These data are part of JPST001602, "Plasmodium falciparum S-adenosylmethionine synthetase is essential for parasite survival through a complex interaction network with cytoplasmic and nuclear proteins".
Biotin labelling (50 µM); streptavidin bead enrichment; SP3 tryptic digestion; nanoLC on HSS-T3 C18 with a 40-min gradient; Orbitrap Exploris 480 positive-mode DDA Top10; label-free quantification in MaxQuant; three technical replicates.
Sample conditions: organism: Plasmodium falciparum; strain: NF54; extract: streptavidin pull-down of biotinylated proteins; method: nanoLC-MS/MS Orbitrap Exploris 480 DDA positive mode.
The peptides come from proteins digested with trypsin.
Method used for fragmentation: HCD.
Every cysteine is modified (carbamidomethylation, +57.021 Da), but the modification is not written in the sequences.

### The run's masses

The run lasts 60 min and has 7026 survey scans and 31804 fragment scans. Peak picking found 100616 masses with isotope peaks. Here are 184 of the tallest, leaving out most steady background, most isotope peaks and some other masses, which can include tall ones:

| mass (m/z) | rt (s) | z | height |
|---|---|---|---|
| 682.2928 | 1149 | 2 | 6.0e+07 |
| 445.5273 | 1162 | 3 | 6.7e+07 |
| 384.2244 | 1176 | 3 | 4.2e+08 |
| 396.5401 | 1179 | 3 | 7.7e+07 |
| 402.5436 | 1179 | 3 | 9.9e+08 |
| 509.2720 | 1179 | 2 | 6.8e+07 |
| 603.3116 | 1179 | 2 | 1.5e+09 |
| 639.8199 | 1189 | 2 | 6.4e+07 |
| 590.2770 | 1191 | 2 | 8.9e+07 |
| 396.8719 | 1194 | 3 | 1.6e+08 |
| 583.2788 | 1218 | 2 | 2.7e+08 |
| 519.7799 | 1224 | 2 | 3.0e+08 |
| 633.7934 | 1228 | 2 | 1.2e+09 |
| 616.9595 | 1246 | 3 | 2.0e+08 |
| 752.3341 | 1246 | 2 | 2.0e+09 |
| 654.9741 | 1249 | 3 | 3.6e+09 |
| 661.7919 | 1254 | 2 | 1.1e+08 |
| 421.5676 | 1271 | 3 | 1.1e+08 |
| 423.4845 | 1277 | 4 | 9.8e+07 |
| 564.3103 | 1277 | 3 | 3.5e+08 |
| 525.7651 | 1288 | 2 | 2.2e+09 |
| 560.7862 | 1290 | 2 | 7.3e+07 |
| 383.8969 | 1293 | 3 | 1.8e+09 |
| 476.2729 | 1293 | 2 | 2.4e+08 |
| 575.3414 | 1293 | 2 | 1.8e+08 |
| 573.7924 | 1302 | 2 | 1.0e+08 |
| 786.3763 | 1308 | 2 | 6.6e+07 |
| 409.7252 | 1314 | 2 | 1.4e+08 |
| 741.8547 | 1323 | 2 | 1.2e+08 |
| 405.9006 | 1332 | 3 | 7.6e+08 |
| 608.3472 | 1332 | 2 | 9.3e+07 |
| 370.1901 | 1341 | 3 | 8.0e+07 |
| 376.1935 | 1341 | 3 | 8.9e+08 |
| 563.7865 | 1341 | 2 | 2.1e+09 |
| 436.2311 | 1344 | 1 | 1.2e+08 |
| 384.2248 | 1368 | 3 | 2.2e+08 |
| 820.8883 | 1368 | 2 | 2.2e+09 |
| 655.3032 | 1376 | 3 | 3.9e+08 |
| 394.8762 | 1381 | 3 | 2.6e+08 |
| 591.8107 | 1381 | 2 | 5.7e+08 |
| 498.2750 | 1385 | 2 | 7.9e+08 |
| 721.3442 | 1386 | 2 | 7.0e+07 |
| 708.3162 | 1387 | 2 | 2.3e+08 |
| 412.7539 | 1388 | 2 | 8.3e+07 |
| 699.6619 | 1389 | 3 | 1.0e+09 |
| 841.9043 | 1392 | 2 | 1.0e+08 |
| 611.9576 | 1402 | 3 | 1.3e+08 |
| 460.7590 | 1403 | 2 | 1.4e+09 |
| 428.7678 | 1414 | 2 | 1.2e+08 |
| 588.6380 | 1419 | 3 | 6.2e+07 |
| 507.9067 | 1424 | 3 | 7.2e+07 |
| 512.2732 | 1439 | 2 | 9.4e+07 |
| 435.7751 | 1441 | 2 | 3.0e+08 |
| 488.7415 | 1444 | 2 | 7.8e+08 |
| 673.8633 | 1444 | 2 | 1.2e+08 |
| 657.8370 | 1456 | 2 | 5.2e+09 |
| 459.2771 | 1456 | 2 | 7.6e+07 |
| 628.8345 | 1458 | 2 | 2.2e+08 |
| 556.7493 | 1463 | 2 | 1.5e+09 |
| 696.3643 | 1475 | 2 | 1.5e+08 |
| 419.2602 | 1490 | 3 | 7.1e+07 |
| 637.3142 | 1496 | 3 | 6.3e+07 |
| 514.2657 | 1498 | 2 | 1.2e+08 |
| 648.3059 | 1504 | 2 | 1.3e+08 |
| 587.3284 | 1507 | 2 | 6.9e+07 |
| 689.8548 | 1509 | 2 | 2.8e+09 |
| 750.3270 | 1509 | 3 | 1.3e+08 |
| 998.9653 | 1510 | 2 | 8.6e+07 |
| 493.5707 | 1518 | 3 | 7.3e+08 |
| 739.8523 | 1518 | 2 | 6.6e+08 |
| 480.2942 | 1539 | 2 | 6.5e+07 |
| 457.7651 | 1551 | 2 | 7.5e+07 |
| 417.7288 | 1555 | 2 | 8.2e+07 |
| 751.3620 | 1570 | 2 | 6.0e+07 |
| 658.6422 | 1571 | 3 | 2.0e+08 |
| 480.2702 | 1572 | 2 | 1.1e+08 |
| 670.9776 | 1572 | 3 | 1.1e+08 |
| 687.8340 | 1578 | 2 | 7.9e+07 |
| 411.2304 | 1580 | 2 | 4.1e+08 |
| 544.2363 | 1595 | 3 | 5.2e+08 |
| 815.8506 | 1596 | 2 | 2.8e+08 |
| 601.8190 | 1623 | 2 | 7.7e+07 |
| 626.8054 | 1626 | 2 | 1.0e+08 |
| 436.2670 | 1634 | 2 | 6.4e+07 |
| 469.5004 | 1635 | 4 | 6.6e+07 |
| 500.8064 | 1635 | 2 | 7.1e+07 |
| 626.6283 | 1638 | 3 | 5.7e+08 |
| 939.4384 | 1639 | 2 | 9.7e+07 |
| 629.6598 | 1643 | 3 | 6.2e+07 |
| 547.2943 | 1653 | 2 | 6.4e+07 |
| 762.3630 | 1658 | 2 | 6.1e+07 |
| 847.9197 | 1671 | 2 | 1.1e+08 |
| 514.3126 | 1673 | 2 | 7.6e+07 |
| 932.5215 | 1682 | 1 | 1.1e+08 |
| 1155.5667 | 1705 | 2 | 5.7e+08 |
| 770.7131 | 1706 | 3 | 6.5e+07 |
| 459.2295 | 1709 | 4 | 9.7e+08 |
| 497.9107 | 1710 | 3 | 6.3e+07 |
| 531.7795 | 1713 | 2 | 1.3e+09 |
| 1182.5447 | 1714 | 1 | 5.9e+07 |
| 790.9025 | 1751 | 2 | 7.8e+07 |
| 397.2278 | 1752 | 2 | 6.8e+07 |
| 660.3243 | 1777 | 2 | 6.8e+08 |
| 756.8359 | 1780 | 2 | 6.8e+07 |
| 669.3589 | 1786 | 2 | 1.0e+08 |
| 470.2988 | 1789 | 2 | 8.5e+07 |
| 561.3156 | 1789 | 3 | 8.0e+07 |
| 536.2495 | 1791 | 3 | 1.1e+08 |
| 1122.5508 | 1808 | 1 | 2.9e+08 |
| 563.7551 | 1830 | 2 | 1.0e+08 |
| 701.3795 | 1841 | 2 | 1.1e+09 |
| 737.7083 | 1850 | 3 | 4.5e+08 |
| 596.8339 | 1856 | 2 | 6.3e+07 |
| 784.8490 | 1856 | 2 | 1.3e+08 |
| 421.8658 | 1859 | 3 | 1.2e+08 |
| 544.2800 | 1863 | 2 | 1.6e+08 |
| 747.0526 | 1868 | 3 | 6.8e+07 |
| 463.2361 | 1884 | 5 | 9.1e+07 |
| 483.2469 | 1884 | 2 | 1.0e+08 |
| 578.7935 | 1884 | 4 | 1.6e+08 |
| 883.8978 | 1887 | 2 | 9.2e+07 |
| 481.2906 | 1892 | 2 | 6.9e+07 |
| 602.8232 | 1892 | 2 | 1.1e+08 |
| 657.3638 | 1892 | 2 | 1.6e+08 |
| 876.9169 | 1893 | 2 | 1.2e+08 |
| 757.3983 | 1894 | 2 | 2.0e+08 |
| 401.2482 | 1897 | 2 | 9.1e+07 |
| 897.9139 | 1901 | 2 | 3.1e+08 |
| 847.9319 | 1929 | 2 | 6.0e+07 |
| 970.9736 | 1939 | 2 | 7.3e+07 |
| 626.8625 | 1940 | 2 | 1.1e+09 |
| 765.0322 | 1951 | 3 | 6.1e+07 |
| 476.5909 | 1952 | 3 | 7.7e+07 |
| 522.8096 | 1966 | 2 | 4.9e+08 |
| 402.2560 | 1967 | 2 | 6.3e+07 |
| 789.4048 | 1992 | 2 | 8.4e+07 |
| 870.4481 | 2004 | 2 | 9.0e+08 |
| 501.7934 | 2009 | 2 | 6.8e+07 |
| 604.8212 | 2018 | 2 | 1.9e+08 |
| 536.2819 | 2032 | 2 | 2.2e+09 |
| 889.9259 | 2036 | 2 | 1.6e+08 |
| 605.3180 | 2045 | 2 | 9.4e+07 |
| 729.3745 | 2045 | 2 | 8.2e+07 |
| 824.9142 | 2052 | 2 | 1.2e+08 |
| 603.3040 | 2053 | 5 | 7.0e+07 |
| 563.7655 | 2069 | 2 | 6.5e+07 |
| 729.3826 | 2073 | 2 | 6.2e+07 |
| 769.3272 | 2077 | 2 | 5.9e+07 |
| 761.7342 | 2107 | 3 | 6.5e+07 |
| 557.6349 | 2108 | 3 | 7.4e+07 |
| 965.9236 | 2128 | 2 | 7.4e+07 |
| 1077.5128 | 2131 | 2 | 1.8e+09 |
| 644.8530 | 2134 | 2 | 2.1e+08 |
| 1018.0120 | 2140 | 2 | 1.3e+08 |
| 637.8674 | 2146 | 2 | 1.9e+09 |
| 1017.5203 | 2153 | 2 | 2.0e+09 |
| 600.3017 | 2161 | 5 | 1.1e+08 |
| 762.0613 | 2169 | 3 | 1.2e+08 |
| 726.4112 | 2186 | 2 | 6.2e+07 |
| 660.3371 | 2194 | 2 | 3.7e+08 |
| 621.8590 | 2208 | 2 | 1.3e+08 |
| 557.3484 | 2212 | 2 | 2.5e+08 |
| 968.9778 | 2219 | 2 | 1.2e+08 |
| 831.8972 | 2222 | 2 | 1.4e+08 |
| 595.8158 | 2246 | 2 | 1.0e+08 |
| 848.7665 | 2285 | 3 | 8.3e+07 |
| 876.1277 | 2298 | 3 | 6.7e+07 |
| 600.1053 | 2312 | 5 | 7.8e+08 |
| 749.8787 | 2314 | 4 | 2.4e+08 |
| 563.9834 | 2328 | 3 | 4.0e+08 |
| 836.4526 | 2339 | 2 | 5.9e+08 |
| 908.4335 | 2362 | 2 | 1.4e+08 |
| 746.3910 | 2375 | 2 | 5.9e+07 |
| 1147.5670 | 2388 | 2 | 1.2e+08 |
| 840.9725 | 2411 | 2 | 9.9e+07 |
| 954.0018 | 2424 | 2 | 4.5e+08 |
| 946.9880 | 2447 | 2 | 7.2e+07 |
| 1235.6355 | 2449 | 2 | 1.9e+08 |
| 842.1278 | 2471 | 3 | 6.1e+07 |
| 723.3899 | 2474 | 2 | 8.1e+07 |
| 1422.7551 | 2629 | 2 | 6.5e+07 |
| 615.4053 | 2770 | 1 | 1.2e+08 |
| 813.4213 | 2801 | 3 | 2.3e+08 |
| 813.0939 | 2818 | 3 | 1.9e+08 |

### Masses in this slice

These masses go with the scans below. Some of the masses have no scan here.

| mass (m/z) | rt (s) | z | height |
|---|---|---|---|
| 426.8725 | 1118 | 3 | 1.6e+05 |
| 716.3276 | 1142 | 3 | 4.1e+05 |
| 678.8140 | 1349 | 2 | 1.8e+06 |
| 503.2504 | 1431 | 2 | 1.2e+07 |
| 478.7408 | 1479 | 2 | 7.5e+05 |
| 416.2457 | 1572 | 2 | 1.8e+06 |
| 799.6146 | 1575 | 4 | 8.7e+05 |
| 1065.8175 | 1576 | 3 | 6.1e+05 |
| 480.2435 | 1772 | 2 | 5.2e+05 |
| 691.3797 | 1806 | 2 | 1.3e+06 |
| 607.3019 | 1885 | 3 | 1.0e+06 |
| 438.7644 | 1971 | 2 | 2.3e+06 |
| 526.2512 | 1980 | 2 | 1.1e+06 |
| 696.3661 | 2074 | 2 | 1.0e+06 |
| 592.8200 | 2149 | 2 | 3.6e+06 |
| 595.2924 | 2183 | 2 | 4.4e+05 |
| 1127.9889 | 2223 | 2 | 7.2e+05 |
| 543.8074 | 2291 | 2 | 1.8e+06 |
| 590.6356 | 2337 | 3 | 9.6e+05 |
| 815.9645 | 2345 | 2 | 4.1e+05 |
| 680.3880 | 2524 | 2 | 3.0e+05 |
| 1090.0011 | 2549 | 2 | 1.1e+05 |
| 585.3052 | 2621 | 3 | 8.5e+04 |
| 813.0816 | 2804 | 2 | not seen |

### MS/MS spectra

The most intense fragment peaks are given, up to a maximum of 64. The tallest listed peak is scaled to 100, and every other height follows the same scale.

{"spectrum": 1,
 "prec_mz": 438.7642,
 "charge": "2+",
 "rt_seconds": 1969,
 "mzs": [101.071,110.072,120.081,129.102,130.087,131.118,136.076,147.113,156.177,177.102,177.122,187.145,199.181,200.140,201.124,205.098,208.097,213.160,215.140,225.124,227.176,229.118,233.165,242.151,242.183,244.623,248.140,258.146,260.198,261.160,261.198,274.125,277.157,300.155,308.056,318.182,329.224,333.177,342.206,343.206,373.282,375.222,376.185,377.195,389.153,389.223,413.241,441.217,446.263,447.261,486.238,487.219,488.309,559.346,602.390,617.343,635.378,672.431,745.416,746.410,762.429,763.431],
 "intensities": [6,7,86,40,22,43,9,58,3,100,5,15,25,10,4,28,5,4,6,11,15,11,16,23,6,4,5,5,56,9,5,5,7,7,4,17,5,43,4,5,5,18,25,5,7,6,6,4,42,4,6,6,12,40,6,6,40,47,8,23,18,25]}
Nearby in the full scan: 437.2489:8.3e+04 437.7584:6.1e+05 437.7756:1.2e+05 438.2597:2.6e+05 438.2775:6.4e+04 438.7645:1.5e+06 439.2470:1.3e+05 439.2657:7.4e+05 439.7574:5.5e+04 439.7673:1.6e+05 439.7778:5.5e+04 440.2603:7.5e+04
Suggested sequence: IQFLDLK (99%)
Matched peaks:
120.081  immonium F
147.113  y1
260.198  y2
129.102  y1-18
635.378  y5
376.185  int FLD
763.431  y6
242.151  b2
746.410  y6-17
130.087  y1-17
375.222  y3
488.309  y4
225.124  b2-17
101.071  immonium Q
389.223  b3
342.206  int LDL

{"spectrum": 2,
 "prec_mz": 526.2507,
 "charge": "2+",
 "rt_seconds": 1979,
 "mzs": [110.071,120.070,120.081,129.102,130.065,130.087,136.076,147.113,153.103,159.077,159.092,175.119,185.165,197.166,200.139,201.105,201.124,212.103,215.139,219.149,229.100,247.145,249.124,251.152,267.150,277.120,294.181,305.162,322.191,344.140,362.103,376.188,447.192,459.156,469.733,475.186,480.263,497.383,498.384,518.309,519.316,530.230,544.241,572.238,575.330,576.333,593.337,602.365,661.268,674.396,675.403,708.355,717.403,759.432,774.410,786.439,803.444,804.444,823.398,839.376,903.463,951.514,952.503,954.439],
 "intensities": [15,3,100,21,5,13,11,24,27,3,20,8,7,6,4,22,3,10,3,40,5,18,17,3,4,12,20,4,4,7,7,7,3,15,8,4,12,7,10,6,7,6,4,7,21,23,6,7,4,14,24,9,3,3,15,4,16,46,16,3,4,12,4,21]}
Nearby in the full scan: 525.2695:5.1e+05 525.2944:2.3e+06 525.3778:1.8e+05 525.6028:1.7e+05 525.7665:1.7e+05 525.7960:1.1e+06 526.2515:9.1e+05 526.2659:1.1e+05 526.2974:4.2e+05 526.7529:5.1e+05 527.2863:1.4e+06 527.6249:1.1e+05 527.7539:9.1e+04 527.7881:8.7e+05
Suggested sequence: PMDDIWFK (99%)
Matched peaks:
120.081  immonium F
147.113  y1
201.105  a2
575.330  y4-18
954.439  y7
129.102  y1-18
294.181  y2
159.092  immonium W
823.398  y6
459.156  b4
130.087  y1-17
480.263  y3
362.103  int MDD
572.238  b5
229.100  b2
544.241  a5
475.186  int MDDI

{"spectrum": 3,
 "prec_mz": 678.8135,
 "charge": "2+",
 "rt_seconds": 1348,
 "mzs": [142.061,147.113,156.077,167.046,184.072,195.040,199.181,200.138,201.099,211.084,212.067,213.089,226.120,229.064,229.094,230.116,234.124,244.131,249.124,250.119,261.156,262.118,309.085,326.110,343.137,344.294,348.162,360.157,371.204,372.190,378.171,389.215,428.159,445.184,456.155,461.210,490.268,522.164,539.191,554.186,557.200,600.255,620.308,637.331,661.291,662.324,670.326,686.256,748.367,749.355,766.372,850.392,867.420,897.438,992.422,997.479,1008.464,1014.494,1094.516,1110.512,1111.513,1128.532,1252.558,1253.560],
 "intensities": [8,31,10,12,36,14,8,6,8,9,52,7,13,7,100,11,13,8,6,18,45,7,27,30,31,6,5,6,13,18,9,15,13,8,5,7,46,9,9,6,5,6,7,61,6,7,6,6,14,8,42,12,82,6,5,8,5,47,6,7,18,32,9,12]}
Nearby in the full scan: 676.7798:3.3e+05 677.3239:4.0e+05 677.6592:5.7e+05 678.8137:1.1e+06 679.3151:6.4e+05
Suggested sequence: NNNFTEFTQNK (99%)
Matched peaks:
229.094  b2
867.420  y7
637.331  y5
212.067  b2-17
1014.494  y8
490.268  y4
261.156  y2
766.372  y6
1128.532  y9
147.113  y1
343.137  b3
326.110  b3-17
372.190  y3-17
1111.513  y9-17
389.215  y3
748.367  y6-18
371.204  y3-18
234.124  int NF-28
850.392  y7-17
230.116  int TQ
211.084  b2-18
201.099  a2
244.131  y2-17
620.308  y5-17
262.118  int NF
249.124  int FT

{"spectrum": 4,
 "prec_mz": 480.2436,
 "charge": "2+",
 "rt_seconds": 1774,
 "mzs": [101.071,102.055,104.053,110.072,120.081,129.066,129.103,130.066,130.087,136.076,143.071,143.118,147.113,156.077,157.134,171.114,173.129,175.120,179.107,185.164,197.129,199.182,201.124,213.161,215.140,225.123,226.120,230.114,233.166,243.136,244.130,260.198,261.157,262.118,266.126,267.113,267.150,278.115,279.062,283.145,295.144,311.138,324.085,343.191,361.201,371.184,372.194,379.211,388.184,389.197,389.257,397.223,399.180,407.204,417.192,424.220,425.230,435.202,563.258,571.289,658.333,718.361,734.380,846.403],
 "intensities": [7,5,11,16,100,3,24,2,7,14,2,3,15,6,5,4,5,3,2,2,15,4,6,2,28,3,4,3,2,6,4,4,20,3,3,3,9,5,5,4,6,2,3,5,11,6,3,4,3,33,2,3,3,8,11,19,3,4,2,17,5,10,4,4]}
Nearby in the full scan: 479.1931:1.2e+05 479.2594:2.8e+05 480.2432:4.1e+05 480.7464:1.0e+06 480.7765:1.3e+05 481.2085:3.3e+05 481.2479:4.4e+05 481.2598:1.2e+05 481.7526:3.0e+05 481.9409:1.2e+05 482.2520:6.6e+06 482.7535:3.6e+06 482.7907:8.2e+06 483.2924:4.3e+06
Suggested sequence: no confident match

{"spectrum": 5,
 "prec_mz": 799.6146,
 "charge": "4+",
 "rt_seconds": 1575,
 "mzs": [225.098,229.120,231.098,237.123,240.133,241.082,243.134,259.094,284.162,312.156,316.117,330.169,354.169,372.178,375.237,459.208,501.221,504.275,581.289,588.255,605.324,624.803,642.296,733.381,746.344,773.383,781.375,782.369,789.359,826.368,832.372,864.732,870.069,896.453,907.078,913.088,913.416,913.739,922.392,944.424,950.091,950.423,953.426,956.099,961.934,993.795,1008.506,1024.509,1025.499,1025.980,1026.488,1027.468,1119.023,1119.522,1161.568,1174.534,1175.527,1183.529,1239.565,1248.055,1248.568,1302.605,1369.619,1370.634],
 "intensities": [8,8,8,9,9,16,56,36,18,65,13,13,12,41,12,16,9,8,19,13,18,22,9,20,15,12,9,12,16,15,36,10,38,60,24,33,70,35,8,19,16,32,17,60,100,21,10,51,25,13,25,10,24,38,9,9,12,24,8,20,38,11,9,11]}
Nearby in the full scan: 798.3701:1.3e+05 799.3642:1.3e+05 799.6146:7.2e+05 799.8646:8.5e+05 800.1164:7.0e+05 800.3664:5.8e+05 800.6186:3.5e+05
Suggested sequence: DTLEEIEEGEKPTESMESHQYQTEVTR (99%)
Matched peaks:
961.934  y16^2
913.416  y15^2
312.156  b3-18
896.453  y7
956.099  y24^3
243.134  int LE
1024.509  y8
372.178  int LEE
870.069  y22^3
1119.522  y19^2+i
832.372  y21^3
259.094  int EE
913.088  y23^3
1026.488  y17^2+i
1119.023  y19^2
1183.529  y20^2
624.803  y10^2
993.795  y25^3
1248.055  y21^2
733.381  y6
581.289  y9^2
605.324  y5
953.426  y16-17^2
241.082  int EE-18
459.208  b4
789.359  y20^3
746.344  y19^3
330.169  b3
588.255  b5
1025.980  y17^2
316.117  int EEG
375.237  y3
354.169  int LEE-18
1370.634  b12
1027.468  y26^3
1161.568  y9
501.221  int EEIE
1174.534  y20-18^2
504.275  y4
225.098  int SH
229.120  int EV
231.098  int TE

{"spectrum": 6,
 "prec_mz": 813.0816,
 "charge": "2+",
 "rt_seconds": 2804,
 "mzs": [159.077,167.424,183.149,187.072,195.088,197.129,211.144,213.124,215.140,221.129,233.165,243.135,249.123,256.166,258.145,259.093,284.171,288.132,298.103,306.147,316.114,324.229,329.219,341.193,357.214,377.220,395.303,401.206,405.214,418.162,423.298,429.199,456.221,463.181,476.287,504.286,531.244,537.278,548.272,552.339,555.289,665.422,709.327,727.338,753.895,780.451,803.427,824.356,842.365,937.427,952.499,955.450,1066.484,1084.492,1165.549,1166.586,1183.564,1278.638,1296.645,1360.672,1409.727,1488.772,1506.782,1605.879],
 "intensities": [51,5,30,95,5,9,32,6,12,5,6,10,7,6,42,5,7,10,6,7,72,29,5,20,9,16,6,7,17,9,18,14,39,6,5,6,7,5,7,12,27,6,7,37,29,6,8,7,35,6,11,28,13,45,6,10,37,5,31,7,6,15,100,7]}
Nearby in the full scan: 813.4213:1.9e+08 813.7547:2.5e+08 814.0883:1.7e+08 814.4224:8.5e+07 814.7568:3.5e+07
Suggested sequence: no peptide assigned

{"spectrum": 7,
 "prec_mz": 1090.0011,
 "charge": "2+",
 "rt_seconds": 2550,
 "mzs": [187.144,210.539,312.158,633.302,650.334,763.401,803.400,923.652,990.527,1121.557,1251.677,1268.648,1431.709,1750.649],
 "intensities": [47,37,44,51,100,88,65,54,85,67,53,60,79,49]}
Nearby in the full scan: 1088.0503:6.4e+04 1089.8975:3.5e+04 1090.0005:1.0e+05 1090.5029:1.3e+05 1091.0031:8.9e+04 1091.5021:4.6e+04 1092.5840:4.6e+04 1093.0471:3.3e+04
Suggested sequence: LTDECEYFMNLINQNFK (90%)
Matched peaks:
650.334  y5
763.401  y6
990.527  y8
1431.709  y11
1121.557  y9
1268.648  y10
633.302  y5-17
187.144  a2
312.158  b3-18

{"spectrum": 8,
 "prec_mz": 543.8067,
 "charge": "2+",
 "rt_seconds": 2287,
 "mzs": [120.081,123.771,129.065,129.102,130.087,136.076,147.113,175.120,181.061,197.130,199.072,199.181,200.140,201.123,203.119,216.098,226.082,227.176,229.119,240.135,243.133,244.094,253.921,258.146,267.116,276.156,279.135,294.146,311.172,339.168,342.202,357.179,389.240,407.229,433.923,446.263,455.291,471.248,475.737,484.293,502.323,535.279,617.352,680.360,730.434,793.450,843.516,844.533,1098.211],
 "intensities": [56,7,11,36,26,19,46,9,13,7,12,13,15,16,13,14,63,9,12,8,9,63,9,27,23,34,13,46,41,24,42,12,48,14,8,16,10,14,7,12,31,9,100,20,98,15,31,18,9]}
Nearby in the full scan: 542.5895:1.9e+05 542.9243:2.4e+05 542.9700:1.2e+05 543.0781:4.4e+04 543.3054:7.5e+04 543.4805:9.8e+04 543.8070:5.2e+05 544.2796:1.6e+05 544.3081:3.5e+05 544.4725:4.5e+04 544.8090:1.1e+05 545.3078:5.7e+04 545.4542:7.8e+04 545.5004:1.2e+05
Suggested sequence: ENILDILEK (99%)
Matched peaks:
617.352  y5
730.434  y6
244.094  b2
226.082  b2-18
389.240  y3
147.113  y1
342.202  int ILD
129.102  y1-18
276.156  y2
843.516  y7
502.323  y4
258.146  y2-18
130.087  y1-17
339.168  b3-18
680.360  b6-18
201.123  int LD-28
793.450  b7-18
471.248  int DILE
216.098  a2
199.181  int IL-28
357.179  b3
229.119  int LD
455.291  int ILDI
243.133  int LE
227.176  int IL

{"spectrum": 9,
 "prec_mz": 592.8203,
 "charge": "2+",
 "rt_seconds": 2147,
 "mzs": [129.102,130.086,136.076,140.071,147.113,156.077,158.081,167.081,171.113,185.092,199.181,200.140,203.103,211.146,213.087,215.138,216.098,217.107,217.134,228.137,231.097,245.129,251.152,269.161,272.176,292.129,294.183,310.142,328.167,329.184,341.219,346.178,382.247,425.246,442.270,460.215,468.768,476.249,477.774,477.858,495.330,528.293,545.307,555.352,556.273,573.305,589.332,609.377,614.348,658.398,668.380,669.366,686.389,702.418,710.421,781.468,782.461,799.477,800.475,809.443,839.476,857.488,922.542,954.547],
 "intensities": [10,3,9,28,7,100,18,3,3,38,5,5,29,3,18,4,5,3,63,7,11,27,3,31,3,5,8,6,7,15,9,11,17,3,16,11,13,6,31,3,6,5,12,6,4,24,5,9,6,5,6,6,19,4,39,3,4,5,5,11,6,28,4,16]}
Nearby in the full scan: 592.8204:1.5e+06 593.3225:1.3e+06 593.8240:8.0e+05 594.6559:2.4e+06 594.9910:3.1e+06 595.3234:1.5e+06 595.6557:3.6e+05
Suggested sequence: ETPFTNILIH (99%)
Matched peaks:
156.077  y1
217.134  int PF-28
710.421  y6
477.774  y8^2
269.161  y2
203.103  a2
857.488  y7
245.129  int PF
573.305  int PFTNI
686.389  int PFTNIL
213.087  b2-18
382.247  y3
442.270  int TNIL
954.547  y8
329.184  int TNI
468.768  y8-18^2
231.097  b2
346.178  int TPF
341.219  int NIL
609.377  y5
228.137  int NI
328.167  int TPF-18
839.476  y7-18
476.249  int FTNI
310.142  b3-18
495.330  y4
200.140  int NI-28
216.098  int TN
528.293  y9^2
251.152  y2-18

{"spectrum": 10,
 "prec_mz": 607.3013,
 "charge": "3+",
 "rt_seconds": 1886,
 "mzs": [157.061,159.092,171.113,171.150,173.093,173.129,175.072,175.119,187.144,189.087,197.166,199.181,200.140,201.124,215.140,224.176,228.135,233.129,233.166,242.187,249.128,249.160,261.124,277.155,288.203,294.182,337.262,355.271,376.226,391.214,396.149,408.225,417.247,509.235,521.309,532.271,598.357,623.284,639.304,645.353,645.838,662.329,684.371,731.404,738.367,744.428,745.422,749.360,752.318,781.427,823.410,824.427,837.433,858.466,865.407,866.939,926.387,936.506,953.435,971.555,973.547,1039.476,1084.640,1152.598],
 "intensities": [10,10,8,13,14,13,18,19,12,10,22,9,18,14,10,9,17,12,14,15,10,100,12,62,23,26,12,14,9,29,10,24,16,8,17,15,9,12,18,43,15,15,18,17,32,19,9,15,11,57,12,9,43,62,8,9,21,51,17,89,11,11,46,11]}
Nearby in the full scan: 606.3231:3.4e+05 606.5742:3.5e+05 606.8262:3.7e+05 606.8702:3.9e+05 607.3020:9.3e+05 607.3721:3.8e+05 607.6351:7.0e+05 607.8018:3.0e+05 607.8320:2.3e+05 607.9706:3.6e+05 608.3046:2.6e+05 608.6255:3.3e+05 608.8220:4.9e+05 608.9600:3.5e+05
Suggested sequence: SSENIHEELPYINFK (99%)
Matched peaks:
277.155  y2-17
781.427  y6
391.214  y6^2
294.182  y2
408.225  y3
926.387  b8
684.371  y5
175.072  b2
521.309  y4
823.410  y13^2
1039.476  b9
1152.598  y9
157.061  b2-18
396.149  int HEE
866.939  y14^2
509.235  int IHEE

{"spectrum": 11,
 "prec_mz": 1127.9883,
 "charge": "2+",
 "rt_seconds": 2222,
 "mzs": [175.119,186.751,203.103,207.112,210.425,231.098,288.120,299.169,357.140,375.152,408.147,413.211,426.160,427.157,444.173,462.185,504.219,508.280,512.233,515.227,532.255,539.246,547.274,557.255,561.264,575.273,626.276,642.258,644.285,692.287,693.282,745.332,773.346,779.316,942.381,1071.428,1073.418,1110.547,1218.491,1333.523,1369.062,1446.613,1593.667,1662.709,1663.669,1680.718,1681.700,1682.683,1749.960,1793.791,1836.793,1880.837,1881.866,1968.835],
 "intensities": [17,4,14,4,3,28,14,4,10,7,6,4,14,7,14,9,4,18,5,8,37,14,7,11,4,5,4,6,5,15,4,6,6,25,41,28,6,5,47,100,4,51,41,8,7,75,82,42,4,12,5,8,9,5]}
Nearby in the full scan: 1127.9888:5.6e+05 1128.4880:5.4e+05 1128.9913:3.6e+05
Suggested sequence: TEGSSISFIDFEYSCPMER (99%)
Matched peaks:
1333.523  y10
1680.718  y13
1446.613  y11
1218.491  y9
1593.667  y12
942.381  y7
532.255  y4
1071.428  y8
231.098  b2
779.316  y6
175.119  y1
692.287  y5
288.120  b3
444.173  b5-18
203.103  a2
1793.791  y14
557.255  b6-18
357.140  b4-18
462.185  b5
515.227  y4-17
1662.709  y13-18
1880.837  y15
547.274  a6
1663.669  y13-17
375.152  b4
644.285  b7-18
575.273  b6

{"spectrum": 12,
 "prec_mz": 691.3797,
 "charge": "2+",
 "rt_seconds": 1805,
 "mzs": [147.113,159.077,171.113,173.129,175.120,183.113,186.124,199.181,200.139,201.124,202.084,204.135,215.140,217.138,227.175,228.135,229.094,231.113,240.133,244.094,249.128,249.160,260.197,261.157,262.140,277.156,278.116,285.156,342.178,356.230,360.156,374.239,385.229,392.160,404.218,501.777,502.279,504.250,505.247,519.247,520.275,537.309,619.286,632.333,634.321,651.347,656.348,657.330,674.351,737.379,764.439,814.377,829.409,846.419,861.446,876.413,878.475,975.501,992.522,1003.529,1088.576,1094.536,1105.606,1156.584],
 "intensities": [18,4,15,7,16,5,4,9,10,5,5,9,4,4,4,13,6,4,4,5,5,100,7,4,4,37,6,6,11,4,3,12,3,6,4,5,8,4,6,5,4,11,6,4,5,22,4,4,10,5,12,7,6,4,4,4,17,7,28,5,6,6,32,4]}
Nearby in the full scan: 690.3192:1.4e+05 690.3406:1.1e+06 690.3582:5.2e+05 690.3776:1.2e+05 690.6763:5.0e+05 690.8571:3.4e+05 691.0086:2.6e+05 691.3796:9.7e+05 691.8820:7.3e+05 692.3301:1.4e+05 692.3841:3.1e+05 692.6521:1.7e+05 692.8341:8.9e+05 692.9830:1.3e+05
Suggested sequence: YIINNINYNLK (99%)
Matched peaks:
249.160  a2
277.156  b2
1105.606  y9
992.522  y8
651.347  y5
147.113  y1
878.475  y7
228.135  int IN
374.239  y3
764.439  y6
342.178  int INN
537.309  y4
200.139  int IN-28
199.181  int II-28
260.197  y2
975.501  y8-17
1088.576  y9-17
278.116  int NY
229.094  int NN
392.160  int NYN
634.321  y5-17
227.175  int II
356.230  y3-18
861.446  y7-17
520.275  y4-17

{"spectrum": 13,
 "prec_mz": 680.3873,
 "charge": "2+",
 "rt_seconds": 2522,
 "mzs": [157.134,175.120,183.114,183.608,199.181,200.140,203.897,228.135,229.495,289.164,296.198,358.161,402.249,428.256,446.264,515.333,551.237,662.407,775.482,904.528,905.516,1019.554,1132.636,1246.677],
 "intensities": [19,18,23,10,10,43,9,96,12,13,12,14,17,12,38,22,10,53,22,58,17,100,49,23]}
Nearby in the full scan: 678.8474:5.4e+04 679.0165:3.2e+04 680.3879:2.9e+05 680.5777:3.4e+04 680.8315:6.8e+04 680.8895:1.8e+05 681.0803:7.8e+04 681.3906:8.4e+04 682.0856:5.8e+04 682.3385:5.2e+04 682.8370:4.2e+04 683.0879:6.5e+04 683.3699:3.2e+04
Suggested sequence: INIDELFILNR (99%)
Matched peaks:
1019.554  y8
228.135  b2
904.528  y7
662.407  y5
1132.636  y9
200.140  a2
1246.677  y10
515.333  y4
775.482  y6
175.120  y1
402.249  y3
358.161  int IDE
289.164  y2

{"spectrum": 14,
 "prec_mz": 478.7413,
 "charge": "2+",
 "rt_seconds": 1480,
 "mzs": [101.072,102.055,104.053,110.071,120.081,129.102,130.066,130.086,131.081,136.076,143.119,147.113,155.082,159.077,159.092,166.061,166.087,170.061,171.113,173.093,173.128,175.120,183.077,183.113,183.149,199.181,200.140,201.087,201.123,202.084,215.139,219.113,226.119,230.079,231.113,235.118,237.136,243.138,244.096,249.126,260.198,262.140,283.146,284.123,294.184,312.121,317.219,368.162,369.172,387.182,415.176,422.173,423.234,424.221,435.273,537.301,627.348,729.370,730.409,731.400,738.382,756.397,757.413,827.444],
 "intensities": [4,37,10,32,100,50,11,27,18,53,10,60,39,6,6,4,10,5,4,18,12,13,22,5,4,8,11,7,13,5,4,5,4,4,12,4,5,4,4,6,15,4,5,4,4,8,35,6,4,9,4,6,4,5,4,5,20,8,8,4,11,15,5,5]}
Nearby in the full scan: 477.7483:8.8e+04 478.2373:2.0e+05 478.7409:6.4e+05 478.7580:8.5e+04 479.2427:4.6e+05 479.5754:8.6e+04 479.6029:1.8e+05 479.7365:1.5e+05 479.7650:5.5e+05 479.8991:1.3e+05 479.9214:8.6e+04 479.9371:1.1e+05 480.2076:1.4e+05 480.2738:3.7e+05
Suggested sequence: EAEFYGIK (99%)
Matched peaks:
120.081  immonium F
147.113  y1
136.076  immonium Y
129.102  y1-18
102.055  a1
317.219  y3
130.086  y1-17
183.077  b2-18
627.348  y5
173.093  a2
260.198  y2
756.397  y6
738.382  y6-18
143.119  int GI-28
312.121  b3-18
201.087  b2
368.162  int FYG
171.113  int GI

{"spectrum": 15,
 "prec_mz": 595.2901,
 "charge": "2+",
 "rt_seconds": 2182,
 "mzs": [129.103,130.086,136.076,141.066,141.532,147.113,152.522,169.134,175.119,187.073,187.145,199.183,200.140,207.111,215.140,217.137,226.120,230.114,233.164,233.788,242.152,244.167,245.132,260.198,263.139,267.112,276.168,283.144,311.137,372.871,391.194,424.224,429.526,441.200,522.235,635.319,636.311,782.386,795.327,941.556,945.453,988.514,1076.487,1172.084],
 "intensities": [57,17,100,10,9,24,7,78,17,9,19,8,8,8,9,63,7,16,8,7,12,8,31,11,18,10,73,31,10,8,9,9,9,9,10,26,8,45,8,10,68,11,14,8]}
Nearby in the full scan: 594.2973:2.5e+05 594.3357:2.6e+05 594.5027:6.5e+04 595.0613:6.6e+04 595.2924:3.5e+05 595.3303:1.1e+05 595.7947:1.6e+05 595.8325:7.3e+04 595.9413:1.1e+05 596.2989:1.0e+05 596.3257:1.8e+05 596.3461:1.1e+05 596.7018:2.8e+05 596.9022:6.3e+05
Suggested sequence: LMYFLMDTR (99%)
Matched peaks:
136.076  immonium Y
276.168  y2
945.453  y7
217.137  a2
782.386  y6
245.132  b2
283.144  int YF-28
635.319  y5
175.119  y1
1076.487  y8
311.137  int YF
522.235  y4
391.194  y3
424.224  int YFL

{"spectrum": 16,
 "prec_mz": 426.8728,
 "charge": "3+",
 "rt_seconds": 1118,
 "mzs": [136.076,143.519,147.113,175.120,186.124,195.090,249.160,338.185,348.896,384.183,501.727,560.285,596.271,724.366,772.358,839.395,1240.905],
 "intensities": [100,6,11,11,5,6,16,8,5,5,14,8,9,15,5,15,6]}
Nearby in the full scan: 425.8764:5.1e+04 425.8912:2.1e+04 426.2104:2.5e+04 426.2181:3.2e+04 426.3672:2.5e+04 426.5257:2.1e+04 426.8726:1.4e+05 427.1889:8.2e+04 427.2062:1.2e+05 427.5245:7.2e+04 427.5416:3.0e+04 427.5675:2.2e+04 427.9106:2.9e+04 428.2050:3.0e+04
Suggested sequence: YLYDKEEYR (99%)
Matched peaks:
136.076  immonium Y
249.160  a2
724.366  y5
839.395  y6
175.120  y1
596.271  y4
338.185  y2

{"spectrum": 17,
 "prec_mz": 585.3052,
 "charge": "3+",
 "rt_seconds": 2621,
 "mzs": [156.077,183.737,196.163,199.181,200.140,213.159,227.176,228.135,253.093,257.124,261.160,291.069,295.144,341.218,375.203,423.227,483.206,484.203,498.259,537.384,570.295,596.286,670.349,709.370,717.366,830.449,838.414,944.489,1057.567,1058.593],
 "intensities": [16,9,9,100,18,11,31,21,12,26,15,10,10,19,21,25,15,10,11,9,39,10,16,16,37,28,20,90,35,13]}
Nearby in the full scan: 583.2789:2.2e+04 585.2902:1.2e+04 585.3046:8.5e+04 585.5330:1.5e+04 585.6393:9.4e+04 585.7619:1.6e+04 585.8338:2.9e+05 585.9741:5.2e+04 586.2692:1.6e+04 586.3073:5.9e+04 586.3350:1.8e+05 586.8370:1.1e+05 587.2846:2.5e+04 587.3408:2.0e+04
Suggested sequence: DHMVLLEFVTAAGITH (99%)
Matched peaks:
257.124  y2
838.414  b7
709.370  b6
156.077  y1
670.349  y7
483.206  b4
253.093  b2
498.259  y5
596.286  b5

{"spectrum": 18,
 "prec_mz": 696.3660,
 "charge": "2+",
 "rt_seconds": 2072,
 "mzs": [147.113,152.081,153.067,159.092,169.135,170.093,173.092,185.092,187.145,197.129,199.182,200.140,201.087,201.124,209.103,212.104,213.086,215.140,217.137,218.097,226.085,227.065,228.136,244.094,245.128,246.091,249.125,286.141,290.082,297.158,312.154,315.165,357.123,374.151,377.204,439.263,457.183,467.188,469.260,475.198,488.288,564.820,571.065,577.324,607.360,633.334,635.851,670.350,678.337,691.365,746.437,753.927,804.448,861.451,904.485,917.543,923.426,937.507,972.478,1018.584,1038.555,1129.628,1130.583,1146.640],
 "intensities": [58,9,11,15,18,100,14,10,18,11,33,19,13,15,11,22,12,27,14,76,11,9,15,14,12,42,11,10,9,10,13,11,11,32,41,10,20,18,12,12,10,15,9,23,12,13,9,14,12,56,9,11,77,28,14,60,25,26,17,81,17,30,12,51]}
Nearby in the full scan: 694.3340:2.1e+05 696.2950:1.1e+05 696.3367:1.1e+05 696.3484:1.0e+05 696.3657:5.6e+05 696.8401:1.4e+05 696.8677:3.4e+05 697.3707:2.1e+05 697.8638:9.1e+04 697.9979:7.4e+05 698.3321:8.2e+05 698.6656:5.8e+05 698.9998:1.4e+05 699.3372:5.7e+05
Suggested sequence: NMQTLLNSITEK (99%)
Matched peaks:
1018.584  y9
804.448  y7
218.097  a2
917.543  y8
147.113  y1
691.365  y6
1146.640  y10
246.091  b2
377.204  y3
374.151  b3
215.140  int TL
577.324  y5
457.183  b4-18
200.140  int LN-28
187.145  int TL-28
564.820  y10-18^2
201.124  int SI
228.136  int LN
475.198  b4
357.123  b3-17
197.129  int TL-18
315.165  int LNS
297.158  int LNS-18

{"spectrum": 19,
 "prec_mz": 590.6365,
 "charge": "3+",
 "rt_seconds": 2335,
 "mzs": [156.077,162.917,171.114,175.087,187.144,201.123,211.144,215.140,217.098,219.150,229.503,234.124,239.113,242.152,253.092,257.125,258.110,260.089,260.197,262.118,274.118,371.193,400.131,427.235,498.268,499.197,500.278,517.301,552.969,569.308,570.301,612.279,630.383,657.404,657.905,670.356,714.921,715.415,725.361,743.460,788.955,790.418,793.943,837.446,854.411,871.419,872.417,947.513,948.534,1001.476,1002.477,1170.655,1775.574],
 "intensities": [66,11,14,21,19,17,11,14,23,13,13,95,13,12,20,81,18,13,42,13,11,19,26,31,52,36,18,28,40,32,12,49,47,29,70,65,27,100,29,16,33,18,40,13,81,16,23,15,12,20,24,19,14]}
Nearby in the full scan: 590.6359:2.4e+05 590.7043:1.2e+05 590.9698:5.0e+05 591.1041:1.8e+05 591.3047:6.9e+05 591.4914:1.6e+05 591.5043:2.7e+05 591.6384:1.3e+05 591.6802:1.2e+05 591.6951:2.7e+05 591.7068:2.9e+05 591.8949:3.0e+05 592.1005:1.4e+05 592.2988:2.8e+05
Against scan 17, the neutral mass is about 15.99 Da heavier. Shared peaks include that scan's b2, y1, y2, y5 and y7. Shifted by that mass: scan 17's b4 to 499.197, b5 to 612.279, b6 to 725.361, b7 to 854.411.
Suggested sequence: DHM(+15.99)VLLEFVTAAGITH (99%)
Matched peaks:
257.125  y2
854.411  b7
156.077  y1
670.356  y7
498.268  y5
612.279  b5
499.197  b4
569.308  y6
427.235  y4
725.361  b6
400.131  b3
1002.477  b8+i
1001.476  b8
253.092  b2
239.113  y2-18
242.152  int AGI

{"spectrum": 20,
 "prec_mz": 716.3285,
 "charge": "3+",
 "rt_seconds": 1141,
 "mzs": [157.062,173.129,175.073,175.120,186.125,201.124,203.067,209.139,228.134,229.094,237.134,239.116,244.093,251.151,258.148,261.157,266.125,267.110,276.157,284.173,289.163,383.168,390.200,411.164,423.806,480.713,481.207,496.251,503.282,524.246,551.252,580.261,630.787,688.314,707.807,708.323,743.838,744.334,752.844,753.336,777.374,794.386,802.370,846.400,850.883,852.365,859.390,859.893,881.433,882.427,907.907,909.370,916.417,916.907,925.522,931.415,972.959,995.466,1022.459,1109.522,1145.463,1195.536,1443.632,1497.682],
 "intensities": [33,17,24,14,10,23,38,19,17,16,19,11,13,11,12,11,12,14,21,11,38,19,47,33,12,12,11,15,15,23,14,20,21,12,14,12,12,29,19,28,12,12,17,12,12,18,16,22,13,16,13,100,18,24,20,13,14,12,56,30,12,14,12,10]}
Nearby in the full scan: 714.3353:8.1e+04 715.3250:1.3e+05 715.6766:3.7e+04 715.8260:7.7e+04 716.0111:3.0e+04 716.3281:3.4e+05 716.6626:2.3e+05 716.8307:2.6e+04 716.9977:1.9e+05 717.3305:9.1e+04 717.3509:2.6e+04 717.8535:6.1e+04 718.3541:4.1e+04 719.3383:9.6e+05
Suggested sequence: SDLNNVEEHNNSQYINEK (99%)
Matched peaks:
390.200  y3
203.067  b2
1109.522  y9
744.334  y12-17^2
175.073  a2
859.893  y14^2+i
276.157  y2
752.844  y12^2
916.417  y15^2
802.370  y13^2
859.390  y14^2
503.282  y4
972.959  y16^2
907.907  y15-17^2
881.433  y7
777.374  y6-17
850.883  y14-17^2
743.838  y12-18^2
688.314  y11^2
258.148  y2-18
995.466  y8

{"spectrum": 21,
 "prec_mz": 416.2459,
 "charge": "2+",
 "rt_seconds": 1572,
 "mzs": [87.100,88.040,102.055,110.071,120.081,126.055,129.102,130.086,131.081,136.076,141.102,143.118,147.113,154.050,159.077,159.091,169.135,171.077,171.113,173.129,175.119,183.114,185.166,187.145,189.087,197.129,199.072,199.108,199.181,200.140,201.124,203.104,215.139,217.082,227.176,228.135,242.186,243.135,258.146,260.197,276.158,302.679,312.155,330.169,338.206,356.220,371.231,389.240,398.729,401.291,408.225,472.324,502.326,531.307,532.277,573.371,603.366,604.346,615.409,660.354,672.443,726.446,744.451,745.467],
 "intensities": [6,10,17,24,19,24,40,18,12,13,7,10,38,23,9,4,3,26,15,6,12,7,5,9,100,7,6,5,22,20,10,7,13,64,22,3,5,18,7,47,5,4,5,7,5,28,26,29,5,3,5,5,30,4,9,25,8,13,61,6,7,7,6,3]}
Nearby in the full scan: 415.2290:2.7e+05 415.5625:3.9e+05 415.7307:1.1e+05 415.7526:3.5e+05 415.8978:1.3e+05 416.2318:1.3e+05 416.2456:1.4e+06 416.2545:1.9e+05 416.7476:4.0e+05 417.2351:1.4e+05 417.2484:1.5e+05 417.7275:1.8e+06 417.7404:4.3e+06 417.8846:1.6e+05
Suggested sequence: SELIELK (98%)
Matched peaks:
189.087  a2
217.082  b2
615.409  y5
260.197  y2
129.102  y1-18
147.113  y1
502.326  y4
389.240  y3
356.220  int ELI
371.231  y3-18
227.176  int LI
199.181  int LI-28
130.086  y1-17
243.135  int EL
102.055  immonium E
215.139  int EL-28
330.169  b3
726.446  y6-18
744.451  y6
199.072  b2-18
242.186  y2-18
312.155  b3-18
338.206  int ELI-18

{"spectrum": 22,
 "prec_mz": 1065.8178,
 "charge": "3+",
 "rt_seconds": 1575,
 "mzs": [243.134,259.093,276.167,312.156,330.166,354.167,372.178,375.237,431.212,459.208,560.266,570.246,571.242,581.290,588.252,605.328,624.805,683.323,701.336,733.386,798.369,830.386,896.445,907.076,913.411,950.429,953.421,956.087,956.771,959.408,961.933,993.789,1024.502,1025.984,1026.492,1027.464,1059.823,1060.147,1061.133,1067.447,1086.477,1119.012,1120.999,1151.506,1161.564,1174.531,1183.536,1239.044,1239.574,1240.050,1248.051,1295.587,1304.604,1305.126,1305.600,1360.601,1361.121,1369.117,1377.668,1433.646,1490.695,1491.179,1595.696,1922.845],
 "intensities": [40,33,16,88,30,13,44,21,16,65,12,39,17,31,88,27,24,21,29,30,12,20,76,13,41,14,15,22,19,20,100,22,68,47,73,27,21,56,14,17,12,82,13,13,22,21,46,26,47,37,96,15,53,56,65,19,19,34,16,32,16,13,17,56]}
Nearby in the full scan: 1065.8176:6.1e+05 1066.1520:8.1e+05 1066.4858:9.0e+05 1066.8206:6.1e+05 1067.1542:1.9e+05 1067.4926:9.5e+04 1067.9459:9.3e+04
Same neutral mass as scan 5, in a different charge state and at about the same time. Recurring here: that scan's y10^2, y15^2, y16^2, y17^2, y19^2, y20^2, y21^2 and y25^3.
Suggested sequence: DTLEEIEEGEKPTESMESHQYQTEVTR (99%)
Matched peaks:
961.933  y16^2
1248.051  y21^2
312.156  b3-18
588.252  b5
1119.012  y19^2
896.445  y7
1026.492  y17^2+i
1024.502  y8
459.208  b4
1060.147  precursor-17^3
1922.845  y16
1304.604  y22^2
1025.984  y17^2
1183.536  y20^2
372.178  int LEE
913.411  y15^2
243.134  int LE
570.246  b5-18
1369.117  y23^2
259.093  int EE
1433.646  y24^2
581.290  y9^2
733.386  y6
330.166  b3
701.336  b6
605.328  y5
1239.044  y21-18^2
624.805  y10^2
1161.564  y9
993.789  y25^3
1174.531  y20-18^2
375.237  y3
1059.823  precursor-18^3
683.323  b6-18
830.386  b7
959.408  b8
1360.601  y11-17
1595.696  y13
431.212  a4
276.167  y2
1490.695  y12-18
953.421  y16-17^2
1295.587  y22-18^2
354.167  int LEE-18
1086.477  b19^2
798.369  y13^2

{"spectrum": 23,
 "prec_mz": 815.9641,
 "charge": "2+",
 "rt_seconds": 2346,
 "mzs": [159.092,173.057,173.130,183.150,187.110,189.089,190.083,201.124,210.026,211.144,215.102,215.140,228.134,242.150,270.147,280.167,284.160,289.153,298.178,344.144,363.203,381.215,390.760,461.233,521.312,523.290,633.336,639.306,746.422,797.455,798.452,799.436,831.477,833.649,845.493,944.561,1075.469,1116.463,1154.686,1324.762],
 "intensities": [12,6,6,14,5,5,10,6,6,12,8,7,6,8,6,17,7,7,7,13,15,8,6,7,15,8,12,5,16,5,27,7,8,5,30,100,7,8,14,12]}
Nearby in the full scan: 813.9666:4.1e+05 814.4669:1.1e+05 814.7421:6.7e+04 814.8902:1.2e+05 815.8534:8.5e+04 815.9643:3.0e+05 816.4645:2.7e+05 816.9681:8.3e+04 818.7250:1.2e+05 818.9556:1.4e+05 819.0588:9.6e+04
Suggested sequence: IDGPHLIVVPLSTVGN (99%)
Matched peaks:
944.561  b9
845.493  b8
280.167  int PLS-18
746.422  b7
521.312  b10^2
183.150  int PL-28
1154.686  b11
1324.762  b13-18
211.144  int PL
633.336  b6
190.083  y2
289.153  y3
298.178  int PLS
173.057  y2-17
201.124  a2
189.089  int ST

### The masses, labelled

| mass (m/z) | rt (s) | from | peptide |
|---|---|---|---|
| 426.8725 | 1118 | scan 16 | YLYDKEEYR |
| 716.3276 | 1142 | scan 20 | SDLNNVEEHNNSQYINEK |
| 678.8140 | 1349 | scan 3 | NNNFTEFTQNK |
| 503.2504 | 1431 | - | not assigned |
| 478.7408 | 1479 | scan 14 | EAEFYGIK |
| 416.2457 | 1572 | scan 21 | SELIELK |
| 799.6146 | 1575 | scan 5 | DTLEEIEEGEKPTESMESHQYQTEVTR |
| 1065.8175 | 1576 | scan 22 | DTLEEIEEGEKPTESMESHQYQTEVTR |
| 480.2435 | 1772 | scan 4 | not assigned |
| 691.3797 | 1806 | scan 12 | YIINNINYNLK |
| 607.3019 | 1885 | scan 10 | SSENIHEELPYINFK |
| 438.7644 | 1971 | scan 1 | IQFLDLK |
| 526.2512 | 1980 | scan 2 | PMDDIWFK |
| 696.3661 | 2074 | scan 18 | NMQTLLNSITEK |
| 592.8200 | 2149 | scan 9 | ETPFTNILIH |
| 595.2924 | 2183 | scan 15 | LMYFLMDTR |
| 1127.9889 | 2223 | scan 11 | TEGSSISFIDFEYSCPMER |
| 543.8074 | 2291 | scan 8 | ENILDILEK |
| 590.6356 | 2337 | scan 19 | DHM(+15.99)VLLEFVTAAGITH |
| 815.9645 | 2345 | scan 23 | IDGPHLIVVPLSTVGN |
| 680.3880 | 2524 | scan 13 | INIDELFILNR |
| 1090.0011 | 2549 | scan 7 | LTDECEYFMNLINQNFK |
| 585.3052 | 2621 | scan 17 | DHMVLLEFVTAAGITH |
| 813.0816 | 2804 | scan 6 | not assigned |